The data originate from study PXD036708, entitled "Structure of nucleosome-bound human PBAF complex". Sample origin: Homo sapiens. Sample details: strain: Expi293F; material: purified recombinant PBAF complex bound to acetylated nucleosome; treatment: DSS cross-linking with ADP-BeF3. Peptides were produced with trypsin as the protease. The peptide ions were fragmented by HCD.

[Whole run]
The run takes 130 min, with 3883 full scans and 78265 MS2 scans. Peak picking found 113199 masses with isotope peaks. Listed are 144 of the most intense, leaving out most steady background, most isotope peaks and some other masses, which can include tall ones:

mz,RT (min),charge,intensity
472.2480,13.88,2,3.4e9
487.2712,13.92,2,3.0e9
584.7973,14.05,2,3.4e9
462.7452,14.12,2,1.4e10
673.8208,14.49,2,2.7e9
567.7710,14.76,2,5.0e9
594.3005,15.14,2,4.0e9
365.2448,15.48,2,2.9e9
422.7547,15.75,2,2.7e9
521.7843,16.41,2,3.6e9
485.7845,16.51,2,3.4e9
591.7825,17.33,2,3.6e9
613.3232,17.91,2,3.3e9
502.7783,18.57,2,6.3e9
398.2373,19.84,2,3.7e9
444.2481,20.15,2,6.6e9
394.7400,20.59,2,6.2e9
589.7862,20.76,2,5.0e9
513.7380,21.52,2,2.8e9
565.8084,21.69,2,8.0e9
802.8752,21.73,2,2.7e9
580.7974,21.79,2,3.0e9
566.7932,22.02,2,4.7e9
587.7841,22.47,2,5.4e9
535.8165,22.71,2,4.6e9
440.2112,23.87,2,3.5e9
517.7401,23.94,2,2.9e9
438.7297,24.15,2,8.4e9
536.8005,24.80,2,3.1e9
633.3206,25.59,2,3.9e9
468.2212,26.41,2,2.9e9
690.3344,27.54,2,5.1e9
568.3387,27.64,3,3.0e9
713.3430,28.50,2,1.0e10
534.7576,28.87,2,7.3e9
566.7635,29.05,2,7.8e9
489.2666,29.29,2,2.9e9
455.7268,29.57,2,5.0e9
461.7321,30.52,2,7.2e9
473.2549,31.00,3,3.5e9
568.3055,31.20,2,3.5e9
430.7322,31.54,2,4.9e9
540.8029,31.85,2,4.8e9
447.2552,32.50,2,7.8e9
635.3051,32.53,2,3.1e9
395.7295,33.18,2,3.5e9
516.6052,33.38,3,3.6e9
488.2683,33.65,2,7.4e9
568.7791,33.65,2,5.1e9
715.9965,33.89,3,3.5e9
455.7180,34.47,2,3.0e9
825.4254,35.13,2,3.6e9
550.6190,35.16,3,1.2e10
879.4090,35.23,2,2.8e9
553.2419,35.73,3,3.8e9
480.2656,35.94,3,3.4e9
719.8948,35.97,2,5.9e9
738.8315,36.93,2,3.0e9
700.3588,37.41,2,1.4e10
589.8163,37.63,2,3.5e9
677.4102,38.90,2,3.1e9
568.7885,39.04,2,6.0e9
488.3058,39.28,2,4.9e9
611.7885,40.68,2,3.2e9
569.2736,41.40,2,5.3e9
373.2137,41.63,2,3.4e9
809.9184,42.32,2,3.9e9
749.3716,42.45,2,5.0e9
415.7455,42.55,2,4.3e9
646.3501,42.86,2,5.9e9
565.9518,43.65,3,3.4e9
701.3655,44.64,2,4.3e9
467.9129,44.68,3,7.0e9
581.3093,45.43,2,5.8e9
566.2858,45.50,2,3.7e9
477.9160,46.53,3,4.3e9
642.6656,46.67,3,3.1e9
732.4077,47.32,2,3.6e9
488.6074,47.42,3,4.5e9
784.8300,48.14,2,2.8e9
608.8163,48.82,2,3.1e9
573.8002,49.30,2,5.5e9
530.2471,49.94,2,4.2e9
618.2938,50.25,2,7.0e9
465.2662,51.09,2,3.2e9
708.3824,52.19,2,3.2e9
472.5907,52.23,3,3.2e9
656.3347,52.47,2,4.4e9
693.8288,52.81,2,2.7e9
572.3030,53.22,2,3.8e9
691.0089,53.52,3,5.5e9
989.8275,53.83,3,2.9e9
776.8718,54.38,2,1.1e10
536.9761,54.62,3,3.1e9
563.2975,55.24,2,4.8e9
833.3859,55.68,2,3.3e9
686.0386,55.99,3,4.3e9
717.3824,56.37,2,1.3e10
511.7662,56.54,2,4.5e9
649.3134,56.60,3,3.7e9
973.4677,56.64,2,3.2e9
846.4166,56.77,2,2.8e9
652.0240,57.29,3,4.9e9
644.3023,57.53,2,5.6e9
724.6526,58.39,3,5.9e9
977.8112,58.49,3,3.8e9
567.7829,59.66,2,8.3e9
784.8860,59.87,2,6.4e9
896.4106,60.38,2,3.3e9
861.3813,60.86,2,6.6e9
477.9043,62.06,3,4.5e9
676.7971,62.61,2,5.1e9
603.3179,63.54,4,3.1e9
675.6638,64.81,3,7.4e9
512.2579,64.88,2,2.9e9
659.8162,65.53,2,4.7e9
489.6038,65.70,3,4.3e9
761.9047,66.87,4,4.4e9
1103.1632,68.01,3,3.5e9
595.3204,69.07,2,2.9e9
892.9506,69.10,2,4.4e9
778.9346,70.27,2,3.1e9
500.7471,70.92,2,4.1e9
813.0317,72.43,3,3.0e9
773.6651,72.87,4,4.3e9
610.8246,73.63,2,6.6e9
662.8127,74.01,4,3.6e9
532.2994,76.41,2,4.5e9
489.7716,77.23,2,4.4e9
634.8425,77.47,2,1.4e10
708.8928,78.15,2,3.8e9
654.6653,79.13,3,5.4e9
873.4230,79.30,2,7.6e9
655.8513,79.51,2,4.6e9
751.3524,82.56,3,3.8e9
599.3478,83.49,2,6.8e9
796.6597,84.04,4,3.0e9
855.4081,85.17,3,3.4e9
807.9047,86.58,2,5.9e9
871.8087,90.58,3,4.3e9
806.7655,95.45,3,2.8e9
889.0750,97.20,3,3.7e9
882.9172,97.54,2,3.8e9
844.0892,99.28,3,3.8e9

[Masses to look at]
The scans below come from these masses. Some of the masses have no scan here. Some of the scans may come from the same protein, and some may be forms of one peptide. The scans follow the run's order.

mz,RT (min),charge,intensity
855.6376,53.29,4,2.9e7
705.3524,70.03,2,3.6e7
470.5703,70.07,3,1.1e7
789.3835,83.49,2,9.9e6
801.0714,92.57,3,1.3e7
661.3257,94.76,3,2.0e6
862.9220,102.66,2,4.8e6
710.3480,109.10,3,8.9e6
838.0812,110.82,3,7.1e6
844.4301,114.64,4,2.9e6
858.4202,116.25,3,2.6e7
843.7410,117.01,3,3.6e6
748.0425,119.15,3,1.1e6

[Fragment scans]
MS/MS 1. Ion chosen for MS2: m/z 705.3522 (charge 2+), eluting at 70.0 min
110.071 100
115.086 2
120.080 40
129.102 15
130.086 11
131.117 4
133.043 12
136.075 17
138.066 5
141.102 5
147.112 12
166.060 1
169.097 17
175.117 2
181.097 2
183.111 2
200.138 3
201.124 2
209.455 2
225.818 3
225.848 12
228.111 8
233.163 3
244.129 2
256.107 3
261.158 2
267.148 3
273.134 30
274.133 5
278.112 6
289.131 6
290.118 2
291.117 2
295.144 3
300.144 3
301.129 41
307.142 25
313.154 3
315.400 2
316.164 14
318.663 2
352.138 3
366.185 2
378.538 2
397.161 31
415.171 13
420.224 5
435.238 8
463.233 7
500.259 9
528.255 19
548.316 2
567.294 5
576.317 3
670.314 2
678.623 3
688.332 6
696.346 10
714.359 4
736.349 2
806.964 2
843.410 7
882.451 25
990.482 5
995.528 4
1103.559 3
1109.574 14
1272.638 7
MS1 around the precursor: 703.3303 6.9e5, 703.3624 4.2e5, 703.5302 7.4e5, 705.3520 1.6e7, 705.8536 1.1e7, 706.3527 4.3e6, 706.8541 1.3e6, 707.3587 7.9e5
Matches: {"HYNIPAFFLC(cam)K": "99%"}
From: Actin-like protein 6A (ACTL6A, O96019)
Peak labels:
110.071: imm H
120.080: imm F
129.102: y1-H2O
130.086: y1-NH3
133.043: imm C(cam)
136.075: imm Y
141.102: internal PA-CO
147.112: y1
169.097: internal PA
233.163: internal FL-CO
261.158: internal FL
267.148: internal FF-CO
273.134: a2
278.112: internal YN
289.131: y2-H2O
290.118: y2-NH3
295.144: internal FF
301.129: b2
307.142: y2
313.154: b5++
316.164: internal PAF
397.161: b3-H2O
415.171: b3
420.224: y3
463.233: internal PAFF
500.259: a4
528.255: b4
567.294: y4
576.317: internal PAFFL
696.346: b6
714.359: y5
736.349: internal PAFFLC(cam)
843.410: b7
882.451: y7
990.482: b8
995.528: y8
1103.559: b9
1109.574: y9
1272.638: y10

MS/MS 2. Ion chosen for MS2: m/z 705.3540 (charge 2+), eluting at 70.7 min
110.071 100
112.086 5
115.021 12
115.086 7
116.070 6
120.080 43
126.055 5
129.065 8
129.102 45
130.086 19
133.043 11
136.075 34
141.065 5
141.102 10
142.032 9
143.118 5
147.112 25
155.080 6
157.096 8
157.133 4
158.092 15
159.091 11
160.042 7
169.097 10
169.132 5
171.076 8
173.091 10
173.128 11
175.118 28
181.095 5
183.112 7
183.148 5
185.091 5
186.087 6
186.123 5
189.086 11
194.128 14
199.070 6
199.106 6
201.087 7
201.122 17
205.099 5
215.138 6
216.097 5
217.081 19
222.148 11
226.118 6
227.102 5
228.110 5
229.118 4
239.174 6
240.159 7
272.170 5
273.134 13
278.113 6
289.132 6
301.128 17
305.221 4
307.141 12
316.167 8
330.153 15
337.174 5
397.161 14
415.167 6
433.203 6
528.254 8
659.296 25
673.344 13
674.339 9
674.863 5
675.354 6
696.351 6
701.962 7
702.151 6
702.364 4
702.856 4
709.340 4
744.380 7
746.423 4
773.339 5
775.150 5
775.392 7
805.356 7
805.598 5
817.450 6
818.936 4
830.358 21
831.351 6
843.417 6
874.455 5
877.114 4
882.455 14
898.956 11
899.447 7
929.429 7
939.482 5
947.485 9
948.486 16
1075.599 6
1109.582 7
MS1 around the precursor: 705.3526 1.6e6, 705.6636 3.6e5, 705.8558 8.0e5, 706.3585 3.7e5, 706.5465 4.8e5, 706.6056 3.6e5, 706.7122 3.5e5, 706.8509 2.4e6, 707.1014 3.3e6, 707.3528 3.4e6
The same precursor as scan 1. Shared peaks include that scan's b3, b4, b6, b7, y1, y2, y7 and y9.
Matches: {"HYNIPAFFLC(cam)K": "99%"}
From: Actin-like protein 6A (ACTL6A, O96019)
Peak labels:
110.071: imm H
120.080: imm F
129.102: y1-H2O
130.086: y1-NH3
133.043: imm C(cam)
136.075: imm Y
147.112: y1
273.134: a2
289.132: y2-H2O
301.128: b2
307.141: y2
316.167: internal PAF
397.161: b3-H2O
415.167: b3
528.254: b4
696.351: b6
843.417: b7
882.455: y7
1109.582: y9

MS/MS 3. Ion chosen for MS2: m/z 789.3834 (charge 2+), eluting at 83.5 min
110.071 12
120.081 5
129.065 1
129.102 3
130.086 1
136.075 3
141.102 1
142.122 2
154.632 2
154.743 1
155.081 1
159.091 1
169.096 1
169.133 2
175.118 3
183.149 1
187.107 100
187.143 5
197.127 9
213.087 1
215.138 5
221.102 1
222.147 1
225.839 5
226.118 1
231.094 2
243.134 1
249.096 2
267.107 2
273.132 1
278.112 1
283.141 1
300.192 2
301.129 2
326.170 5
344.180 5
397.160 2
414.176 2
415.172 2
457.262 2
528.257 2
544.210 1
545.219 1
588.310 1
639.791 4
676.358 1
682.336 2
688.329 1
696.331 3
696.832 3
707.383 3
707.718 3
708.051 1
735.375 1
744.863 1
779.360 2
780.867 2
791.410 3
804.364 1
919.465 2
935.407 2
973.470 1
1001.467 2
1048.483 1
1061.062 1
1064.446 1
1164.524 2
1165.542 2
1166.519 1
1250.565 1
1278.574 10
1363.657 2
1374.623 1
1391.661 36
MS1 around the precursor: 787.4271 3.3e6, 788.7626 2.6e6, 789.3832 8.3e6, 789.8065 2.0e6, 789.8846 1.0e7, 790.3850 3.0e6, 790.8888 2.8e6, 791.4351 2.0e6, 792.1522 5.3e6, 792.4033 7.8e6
Matches: {"LTELMFEHYNIPA": "99%"}
From: Actin-like protein 6A (ACTL6A, O96019)
Peak labels:
110.071: imm H
120.081: imm F
136.075: imm Y
169.096: y2-H2O
187.107: y2
187.143: a2
197.127: b2-H2O
215.138: b2
243.134: internal EL
249.096: internal EH-H2O
267.107: internal EH
273.132: internal HY-CO
278.112: internal YN
300.192: y3
301.129: internal HY
326.170: b3-H2O
344.180: b3
414.176: internal FEH
415.172: internal HYN
457.262: b4
528.257: internal HYNI
544.210: internal EHYN
545.219: internal MFEH
588.310: b5
639.791: b10++
696.331: b11++
696.832: b11++ isotope
735.375: b6
744.863: b12++
780.867: precursor-NH3++
1001.467: b8
1164.524: b9
1278.574: b10
1363.657: y11
1374.623: b11-NH3
1391.661: b11

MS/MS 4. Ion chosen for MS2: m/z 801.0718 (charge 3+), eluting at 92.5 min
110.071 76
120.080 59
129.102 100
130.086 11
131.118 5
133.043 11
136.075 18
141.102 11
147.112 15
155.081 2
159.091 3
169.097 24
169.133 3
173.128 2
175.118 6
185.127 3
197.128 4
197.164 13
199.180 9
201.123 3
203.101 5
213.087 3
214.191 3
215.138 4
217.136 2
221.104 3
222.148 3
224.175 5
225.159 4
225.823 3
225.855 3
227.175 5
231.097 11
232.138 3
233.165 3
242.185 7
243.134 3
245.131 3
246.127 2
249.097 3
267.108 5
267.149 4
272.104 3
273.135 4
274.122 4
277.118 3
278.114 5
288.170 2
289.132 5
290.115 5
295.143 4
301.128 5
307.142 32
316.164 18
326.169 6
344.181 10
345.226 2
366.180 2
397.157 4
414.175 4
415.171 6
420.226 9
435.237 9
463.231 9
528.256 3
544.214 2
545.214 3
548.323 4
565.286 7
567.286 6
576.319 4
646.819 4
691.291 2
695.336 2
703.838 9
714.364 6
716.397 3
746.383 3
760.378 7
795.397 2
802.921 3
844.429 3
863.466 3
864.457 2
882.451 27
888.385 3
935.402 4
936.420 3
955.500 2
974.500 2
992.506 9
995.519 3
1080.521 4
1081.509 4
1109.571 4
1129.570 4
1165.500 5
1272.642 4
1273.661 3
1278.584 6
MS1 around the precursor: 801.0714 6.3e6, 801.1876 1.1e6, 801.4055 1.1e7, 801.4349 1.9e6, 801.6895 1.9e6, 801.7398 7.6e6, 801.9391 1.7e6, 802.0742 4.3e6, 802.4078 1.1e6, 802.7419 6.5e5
Compared with scan 2, this peptide measures about 991.50 Da heavier. Shared peaks include that scan's y1, y2, y7 and y9.
Matches: {"KLTELMFEHYNIPAFFLC(cam)K": "99%"}
From: Actin-like protein 6A (ACTL6A, O96019)
Peak labels:
110.071: imm H
120.080: imm F
129.102: y1-H2O
130.086: y1-NH3
133.043: imm C(cam)
136.075: imm Y
141.102: internal PA-CO
147.112: y1
169.097: internal PA
197.128: internal LT-H2O
203.101: internal TE-CO
213.087: internal TE-H2O
214.191: a2
215.138: internal LT
217.136: internal LM-CO
224.175: b2-H2O
225.159: b2-NH3
231.097: internal TE
242.185: b2
243.134: internal EL
245.131: internal LM
246.127: internal LC(cam)-CO
249.097: internal EH-H2O
267.108: internal EH
267.149: internal FF-CO
273.135: internal HY-CO
274.122: internal LC(cam)
277.118: internal FE
278.114: internal YN
289.132: y2-H2O
290.115: y2-NH3
295.143: internal FF
301.128: internal HY
307.142: y2
316.164: internal PAF
326.169: internal LTE-H2O
344.181: internal LTE
366.180: internal AFF
414.175: internal FEH
415.171: internal HYN
420.226: y3
463.231: internal PAFF
528.256: internal HYNI
544.214: internal EHYN
545.214: internal MFEH
565.286: b9++
567.286: y4
576.319: internal PAFFL
646.819: b10++
695.336: b11-NH3++
703.838: b11++
714.364: y5
716.397: b6
760.378: b12++
795.397: precursor-NH3+++
844.429: b14++
863.466: b7
882.451: y7
974.500: b8-H2O
992.506: b8
1080.521: y17++
1109.571: y9
1129.570: b9
1272.642: y10

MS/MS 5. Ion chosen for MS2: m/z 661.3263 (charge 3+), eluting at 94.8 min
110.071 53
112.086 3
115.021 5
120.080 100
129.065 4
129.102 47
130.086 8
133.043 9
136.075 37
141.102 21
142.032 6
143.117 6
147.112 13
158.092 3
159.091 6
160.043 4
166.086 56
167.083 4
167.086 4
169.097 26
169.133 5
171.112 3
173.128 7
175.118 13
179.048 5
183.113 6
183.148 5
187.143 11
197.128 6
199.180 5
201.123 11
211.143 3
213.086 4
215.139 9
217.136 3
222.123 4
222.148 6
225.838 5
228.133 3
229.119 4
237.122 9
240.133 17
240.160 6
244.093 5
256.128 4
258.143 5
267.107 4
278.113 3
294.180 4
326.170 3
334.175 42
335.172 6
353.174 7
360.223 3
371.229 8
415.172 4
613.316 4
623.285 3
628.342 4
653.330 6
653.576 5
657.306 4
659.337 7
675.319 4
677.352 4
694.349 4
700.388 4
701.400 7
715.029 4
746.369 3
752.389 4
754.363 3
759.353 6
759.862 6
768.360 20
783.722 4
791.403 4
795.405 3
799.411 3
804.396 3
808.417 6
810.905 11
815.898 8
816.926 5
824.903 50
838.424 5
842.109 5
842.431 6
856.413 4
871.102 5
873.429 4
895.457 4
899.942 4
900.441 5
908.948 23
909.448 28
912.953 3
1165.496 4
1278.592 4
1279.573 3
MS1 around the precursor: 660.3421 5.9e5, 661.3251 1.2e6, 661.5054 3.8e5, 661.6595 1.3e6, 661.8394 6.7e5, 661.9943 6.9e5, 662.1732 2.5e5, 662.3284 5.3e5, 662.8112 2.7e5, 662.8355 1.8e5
Matches: {"EKLTELMFEHYNIPAF": "65%", "something else": "35%"}
From: Actin-like protein 6A (ACTL6A, O96019), if the peptide is right
Peak labels:
110.071: imm H
120.080: imm F
136.075: imm Y
141.102: internal PA-CO
166.086: y1
169.097: internal PA
183.148: internal IP-CO
187.143: internal LT-CO
197.128: internal LT-H2O
211.143: internal IP
215.139: internal LT
228.133: internal NI
237.122: y2
240.133: b2-H2O
258.143: b2
267.107: internal EH
278.113: internal YN
334.175: y3
371.229: b3
415.172: internal HYN
759.353: b12-H2O++
759.862: b12-H2O++ isotope
768.360: b12++
815.898: b13-H2O++
824.903: b13++
873.429: b14++
899.942: b15-H2O++
900.441: b15-NH3++
908.948: b15++
909.448: b15++ isotope

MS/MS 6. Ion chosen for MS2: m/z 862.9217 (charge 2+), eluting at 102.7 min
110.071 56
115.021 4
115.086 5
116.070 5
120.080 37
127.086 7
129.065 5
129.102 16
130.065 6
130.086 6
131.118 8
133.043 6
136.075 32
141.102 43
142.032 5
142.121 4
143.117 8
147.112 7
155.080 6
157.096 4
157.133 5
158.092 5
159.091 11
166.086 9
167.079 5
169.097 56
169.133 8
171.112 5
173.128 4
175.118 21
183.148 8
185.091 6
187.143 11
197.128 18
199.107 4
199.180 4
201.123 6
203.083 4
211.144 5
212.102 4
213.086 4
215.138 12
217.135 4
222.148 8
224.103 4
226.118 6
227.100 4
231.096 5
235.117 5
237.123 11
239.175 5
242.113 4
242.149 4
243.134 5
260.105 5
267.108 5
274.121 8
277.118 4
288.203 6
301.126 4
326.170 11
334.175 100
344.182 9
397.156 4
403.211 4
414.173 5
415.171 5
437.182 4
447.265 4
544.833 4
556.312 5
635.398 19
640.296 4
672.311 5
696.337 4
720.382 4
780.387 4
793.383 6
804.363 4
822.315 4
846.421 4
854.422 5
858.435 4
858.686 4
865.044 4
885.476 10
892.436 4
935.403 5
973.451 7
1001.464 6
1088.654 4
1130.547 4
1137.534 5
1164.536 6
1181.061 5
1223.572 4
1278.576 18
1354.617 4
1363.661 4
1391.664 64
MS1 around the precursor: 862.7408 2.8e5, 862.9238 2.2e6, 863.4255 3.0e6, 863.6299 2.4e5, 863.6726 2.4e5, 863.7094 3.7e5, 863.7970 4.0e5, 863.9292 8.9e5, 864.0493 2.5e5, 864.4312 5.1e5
Against scan 3, the neutral mass is about 147.08 Da heavier. Shared peaks include that scan's b2, b3, b9, b10, b11 and b11++. Shifted by that mass: scan 3's y2 to 334.175 (y3 here).
Matches: {"LTELMFEHYNIPAF": "90%"}
From: Actin-like protein 6A (ACTL6A, O96019)
Peak labels:
110.071: imm H
120.080: imm F
136.075: imm Y
141.102: internal PA-CO
166.086: y1
169.097: internal PA
183.148: internal IP-CO
187.143: a2
197.128: b2-H2O
211.144: internal IP
213.086: internal TE-H2O
215.138: b2
231.096: internal TE
237.123: y2
243.134: internal EL
267.108: internal EH
277.118: internal FE
326.170: b3-H2O
334.175: y3
344.182: b3
414.173: internal FEH
415.171: internal HYN
696.337: b11++
780.387: b13++
1137.534: y9
1164.536: b9
1278.576: b10
1363.661: a11
1391.664: b11

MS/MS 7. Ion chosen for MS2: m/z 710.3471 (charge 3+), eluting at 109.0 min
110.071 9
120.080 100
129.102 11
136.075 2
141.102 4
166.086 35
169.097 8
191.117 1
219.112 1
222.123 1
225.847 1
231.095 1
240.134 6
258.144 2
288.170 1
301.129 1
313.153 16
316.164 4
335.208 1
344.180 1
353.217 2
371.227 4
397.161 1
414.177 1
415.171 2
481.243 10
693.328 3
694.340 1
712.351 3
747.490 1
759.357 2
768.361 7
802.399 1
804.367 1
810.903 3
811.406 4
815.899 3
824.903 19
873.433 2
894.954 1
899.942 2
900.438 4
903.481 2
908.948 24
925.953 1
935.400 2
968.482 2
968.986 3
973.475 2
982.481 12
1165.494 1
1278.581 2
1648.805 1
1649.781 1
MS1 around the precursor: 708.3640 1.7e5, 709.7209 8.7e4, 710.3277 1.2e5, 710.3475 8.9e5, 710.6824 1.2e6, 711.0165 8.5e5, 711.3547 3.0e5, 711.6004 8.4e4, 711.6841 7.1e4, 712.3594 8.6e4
Matches: {"EKLTELMFEHYNIPAFF": "90%"}
From: Actin-like protein 6A (ACTL6A, O96019)
Peak labels:
110.071: imm H
120.080: imm F
136.075: imm Y
141.102: internal PA-CO
166.086: y1
169.097: internal PA
191.117: internal AF-CO
219.112: internal AF
231.095: internal TE
240.134: b2-H2O
258.144: b2
301.129: internal HY
313.153: y2
316.164: internal PAF
344.180: internal LTE
353.217: b3-H2O
371.227: b3
414.177: internal FEH
415.171: internal HYN
481.243: y4
759.357: b12-H2O++
768.361: b12++
815.899: b13-H2O++
824.903: b13++
873.433: b14++
899.942: b15-H2O++
900.438: b15-NH3++
908.948: b15++
973.475: b16-H2O++
982.481: b16++
1648.805: b13

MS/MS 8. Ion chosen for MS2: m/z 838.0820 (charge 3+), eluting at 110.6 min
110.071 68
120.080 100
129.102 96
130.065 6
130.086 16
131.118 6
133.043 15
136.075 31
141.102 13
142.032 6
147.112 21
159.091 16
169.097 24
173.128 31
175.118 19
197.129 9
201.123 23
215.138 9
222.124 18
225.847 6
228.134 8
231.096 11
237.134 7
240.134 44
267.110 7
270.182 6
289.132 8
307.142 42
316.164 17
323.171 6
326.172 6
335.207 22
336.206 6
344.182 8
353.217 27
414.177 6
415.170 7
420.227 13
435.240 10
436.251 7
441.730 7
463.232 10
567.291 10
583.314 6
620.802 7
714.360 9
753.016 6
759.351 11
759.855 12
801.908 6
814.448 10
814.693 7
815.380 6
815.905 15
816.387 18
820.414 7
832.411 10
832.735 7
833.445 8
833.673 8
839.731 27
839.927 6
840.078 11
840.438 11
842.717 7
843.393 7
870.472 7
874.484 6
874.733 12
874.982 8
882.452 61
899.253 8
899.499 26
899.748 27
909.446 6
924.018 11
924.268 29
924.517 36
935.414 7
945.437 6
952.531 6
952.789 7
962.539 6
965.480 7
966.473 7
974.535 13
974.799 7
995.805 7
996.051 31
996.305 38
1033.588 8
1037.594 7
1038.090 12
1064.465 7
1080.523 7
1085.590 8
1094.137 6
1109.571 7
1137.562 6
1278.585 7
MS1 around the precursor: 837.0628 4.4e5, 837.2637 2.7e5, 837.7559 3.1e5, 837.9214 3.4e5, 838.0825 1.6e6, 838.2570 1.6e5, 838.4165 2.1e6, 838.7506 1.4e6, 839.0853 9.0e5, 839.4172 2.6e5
Relative to scan 4, the neutral mass is about 111.03 Da heavier. Recurring here: that scan's y1, y2, y3, y4, y5, y7, y9 and y17++. Moved by the same mass, divided by the ion's charge: scan 4's b2 to 353.217 (b3 here), b9++ to 620.802 (b10++ here), b11++ to 759.351 (b12++ here), b12++ to 815.905 (b13++ here).
Matches: {"(pyro)-EKLTELMFEHYNIPAFFLC(cam)K": "65%", "something else": "35%"}
From: Actin-like protein 6A (ACTL6A, O96019), if the peptide is right
Peak labels:
110.071: imm H
120.080: imm F
129.102: y1-H2O
130.086: y1-NH3
133.043: imm C(cam)
136.075: imm Y
147.112: y1
222.124: b2-H2O
240.134: b2
289.132: y2-H2O
307.142: y2
316.164: internal PAF
326.172: internal LTE-H2O
335.207: b3-H2O
344.182: internal LTE
353.217: b3
414.177: internal FEH
415.170: internal HYN
420.227: y3
436.251: b4-H2O
441.730: y7++
463.232: internal PAFF
567.291: y4
583.314: b5
620.802: b10++
714.360: y5
759.351: b12++
759.855: b12++ isotope
815.905: b13++
832.411: precursor-NH3+++
882.452: y7
965.480: y15++
1080.523: y17++
1109.571: y9

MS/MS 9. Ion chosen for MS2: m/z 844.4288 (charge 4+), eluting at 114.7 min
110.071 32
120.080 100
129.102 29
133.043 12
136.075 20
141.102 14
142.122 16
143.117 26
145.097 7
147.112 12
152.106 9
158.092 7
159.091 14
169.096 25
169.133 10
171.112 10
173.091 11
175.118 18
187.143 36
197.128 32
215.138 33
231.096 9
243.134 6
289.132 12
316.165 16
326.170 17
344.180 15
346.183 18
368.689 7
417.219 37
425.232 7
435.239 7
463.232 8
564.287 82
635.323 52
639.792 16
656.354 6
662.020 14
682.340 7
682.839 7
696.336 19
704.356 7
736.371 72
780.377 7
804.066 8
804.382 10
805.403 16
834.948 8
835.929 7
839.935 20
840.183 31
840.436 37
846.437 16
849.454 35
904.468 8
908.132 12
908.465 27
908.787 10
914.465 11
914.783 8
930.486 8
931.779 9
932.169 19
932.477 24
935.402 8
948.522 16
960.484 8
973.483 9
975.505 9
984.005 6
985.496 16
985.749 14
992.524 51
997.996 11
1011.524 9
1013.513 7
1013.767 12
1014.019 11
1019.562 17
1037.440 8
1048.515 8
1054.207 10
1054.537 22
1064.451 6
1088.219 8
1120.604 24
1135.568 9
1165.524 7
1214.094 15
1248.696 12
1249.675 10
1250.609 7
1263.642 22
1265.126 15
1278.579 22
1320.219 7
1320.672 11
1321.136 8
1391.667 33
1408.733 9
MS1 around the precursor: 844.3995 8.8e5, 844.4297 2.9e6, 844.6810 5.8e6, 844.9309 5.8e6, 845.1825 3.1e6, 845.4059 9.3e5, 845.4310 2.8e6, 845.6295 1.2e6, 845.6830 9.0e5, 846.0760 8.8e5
Against scan 6, this peptide measures about 1649.86 Da heavier. Shared peaks include that scan's b2, b3, b10, b11, b11++ and b13++.
Matches: {"LTELMFEHYNIPAFFLC(cam)KTAVLTAFANGR": "99%"}
From: Actin-like protein 6A (ACTL6A, O96019)
Peak labels:
110.071: imm H
120.080: imm F
133.043: imm C(cam)
136.075: imm Y
141.102: internal PA-CO
143.117: internal AV-CO
145.097: internal TA-CO
158.092: y1-NH3
169.096: internal PA
171.112: internal AV
173.091: internal TA
175.118: y1
187.143: a2
197.128: b2-H2O
215.138: b2
231.096: internal TE
243.134: internal EL
289.132: internal C(cam)K
316.165: internal PAF
326.170: b3-H2O
344.180: b3
346.183: y3
368.689: y7++
417.219: y4
425.232: y8++
463.232: internal PAFF
564.287: y5
635.323: y6
639.792: b10++
662.020: y18+++
696.336: b11++
736.371: y7
780.377: b13++
834.948: y15++
839.935: precursor-H2O++++
840.183: precursor-H2O++++ isotope
840.436: precursor-H2O++++ 2nd isotope
849.454: y8
948.522: y9
973.483: y25+++
992.524: y18++
1019.562: y10
1048.515: b27+++
1120.604: y11
1214.094: b20++
1248.696: y12
1278.579: b10
1320.672: y23++
1391.667: b11
1408.733: y13

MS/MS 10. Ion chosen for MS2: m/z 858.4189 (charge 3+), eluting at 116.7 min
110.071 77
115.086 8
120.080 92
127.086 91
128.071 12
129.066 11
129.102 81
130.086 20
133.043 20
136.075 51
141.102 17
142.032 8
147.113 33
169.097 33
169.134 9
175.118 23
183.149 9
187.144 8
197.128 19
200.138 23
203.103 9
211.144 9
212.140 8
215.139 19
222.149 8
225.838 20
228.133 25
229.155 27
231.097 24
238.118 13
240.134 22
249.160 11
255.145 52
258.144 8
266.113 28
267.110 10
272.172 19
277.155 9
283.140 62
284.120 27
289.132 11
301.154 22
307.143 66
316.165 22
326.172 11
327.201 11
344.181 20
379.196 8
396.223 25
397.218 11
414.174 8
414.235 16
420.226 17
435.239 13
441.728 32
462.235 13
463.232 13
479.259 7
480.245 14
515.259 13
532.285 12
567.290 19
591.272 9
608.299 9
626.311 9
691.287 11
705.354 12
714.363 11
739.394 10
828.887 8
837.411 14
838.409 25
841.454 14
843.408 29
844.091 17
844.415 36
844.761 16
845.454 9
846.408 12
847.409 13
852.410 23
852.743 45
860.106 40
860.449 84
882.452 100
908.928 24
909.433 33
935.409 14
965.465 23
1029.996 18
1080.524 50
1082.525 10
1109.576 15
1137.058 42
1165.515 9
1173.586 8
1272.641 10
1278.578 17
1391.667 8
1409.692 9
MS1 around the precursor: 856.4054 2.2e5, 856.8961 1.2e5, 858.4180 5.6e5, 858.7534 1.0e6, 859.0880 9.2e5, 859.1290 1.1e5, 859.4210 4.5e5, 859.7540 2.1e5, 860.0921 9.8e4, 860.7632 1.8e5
Relative to scan 4, this peptide measures about 172.04 Da heavier. The peaks in common include that scan's y2, y3, y4, y5, y7, y9, y10 and y17++. Moved by the same mass, divided by the ion's charge: that scan's b2 to 414.235 (b3 here), b12++ to 846.408 (b13++ here).
Matches: {"EK(carb)LTELMFEHYNIPAFFLC(cam)K": "65%", "(carb)-EKLTELMFEHYNIPAFFLC(cam)K": "25%"}
From: Actin-like protein 6A (ACTL6A, O96019)
Peak labels (top candidate):
110.071: imm H
120.080: imm F
129.102: y1-H2O
130.086: y1-NH3
133.043: imm C(cam)
136.075: imm Y
141.102: internal PA-CO
147.113: y1
169.097: internal PA
183.149: internal IP-CO
187.144: internal LT-CO
197.128: internal LT-H2O
200.138: internal NI-CO
203.103: internal TE-CO
211.144: internal IP
215.139: internal LT
228.133: internal NI
231.097: internal TE
258.144: b4++
267.110: internal EH
283.140: b2-H2O
284.120: b2-NH3
289.132: y2-H2O
307.143: y2
316.165: internal PAF
326.172: internal LTE-H2O
344.181: internal LTE
396.223: b3-H2O
414.174: internal FEH
414.235: b3
420.226: y3
441.728: y7++
463.232: internal PAFF
567.290: y4
626.311: b5-H2O
705.354: y11++
714.363: y5
739.394: b6-H2O
843.408: y13++
846.408: b13++
852.410: precursor-H2O+++
852.743: precursor-NH3+++
882.452: y7
908.928: y14++
909.433: y14++ isotope
965.465: y15++
1029.996: y16++
1080.524: y17++
1109.576: y9
1137.058: y18++
1272.641: y10
1409.692: y11

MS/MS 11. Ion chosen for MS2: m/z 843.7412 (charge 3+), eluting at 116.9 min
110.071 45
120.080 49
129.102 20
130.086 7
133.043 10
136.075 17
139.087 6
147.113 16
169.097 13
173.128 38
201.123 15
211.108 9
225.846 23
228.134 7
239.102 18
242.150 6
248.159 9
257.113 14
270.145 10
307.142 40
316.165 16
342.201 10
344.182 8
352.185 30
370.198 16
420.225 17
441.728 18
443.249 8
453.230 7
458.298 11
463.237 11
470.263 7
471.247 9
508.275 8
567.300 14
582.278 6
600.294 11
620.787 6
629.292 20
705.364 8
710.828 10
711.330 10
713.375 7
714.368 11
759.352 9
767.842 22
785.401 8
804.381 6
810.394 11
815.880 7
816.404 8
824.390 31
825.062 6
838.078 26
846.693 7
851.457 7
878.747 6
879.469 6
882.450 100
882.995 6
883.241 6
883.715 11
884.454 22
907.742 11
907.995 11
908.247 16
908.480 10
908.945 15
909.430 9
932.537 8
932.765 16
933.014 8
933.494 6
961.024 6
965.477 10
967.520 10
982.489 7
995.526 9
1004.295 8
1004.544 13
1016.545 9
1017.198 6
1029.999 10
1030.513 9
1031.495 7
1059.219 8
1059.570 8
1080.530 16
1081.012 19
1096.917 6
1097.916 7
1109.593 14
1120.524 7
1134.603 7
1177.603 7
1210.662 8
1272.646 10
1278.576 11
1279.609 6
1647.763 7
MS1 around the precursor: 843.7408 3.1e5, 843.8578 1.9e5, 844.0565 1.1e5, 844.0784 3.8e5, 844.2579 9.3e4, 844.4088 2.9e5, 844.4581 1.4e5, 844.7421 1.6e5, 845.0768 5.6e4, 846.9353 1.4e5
Matches: unassigned

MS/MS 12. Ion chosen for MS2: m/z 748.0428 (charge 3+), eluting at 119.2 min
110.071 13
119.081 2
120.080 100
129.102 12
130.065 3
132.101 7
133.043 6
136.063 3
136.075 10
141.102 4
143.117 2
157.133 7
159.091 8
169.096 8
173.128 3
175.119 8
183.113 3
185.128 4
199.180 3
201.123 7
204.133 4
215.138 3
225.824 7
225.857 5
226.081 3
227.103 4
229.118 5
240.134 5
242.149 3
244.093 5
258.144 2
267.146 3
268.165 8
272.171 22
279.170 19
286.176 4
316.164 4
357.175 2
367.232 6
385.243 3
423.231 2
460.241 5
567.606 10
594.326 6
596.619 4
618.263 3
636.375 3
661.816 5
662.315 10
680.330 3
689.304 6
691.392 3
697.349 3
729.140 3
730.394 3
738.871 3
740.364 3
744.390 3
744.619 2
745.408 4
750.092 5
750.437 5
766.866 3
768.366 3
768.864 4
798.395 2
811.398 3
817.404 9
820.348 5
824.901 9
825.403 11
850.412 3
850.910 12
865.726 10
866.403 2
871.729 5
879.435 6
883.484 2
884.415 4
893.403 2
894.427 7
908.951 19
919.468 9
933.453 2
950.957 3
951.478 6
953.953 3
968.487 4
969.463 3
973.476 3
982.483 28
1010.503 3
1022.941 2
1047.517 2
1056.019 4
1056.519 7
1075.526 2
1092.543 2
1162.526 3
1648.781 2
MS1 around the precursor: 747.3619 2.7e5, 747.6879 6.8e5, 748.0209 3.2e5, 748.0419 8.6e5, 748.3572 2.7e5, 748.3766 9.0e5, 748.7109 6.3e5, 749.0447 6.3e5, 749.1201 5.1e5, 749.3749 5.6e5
Relative to scan 7, this peptide measures about 113.09 Da heavier. Shared peaks include scan 7's b2, b12++, b13, b13++, b15++ and b16++. Shifted by that mass: scan 7's y1 to 279.170 (y2 here), y4 to 594.326 (y5 here).
Matches: {"EKLTELMFEHYNIPAFFL": "85%", "something else": "15%"}
From: Actin-like protein 6A (ACTL6A, O96019)
Peak labels:
110.071: imm H
120.080: imm F
132.101: y1
136.075: imm Y
240.134: b2-H2O
258.144: b2
279.170: y2
316.164: internal PAF
594.326: y5
768.366: b12++
768.864: b12++ isotope
824.901: b13++
825.403: b13++ isotope
908.951: b15++
973.476: b16-H2O++
982.483: b16++
1047.517: b17-NH3++
1056.019: b17++
1056.519: b17++ isotope
1648.781: b13

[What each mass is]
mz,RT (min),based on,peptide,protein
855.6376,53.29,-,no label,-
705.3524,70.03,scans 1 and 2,HYNIPAFFLC(cam)K,ACTL6A
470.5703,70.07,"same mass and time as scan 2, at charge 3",HYNIPAFFLC(cam)K,ACTL6A
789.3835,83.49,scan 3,LTELMFEHYNIPA,ACTL6A
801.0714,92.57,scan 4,KLTELMFEHYNIPAFFLC(cam)K,ACTL6A
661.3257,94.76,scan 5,EKLTELMFEHYNIPAF (uncertain),"ACTL6A, if the peptide is right"
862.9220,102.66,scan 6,LTELMFEHYNIPAF,ACTL6A
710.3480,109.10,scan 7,EKLTELMFEHYNIPAFF,ACTL6A
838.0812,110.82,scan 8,(pyro)-EKLTELMFEHYNIPAFFLC(cam)K (uncertain),"ACTL6A, if the peptide is right"
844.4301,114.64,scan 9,LTELMFEHYNIPAFFLC(cam)KTAVLTAFANGR,ACTL6A
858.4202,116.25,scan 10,EK(carb)LTELMFEHYNIPAFFLC(cam)K (site uncertain),ACTL6A
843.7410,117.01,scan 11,no label,-
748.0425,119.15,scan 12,EKLTELMFEHYNIPAFFL,ACTL6A

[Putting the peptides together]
- Scans 1, 2, 3, 4, 6, 7, 9, 10 and 12: 8 peptides of Actin-like protein 6A (ACTL6A, O96019). These scans cover residues 134-164 of its 429 residues. Scans 5 and 8 may belong here too.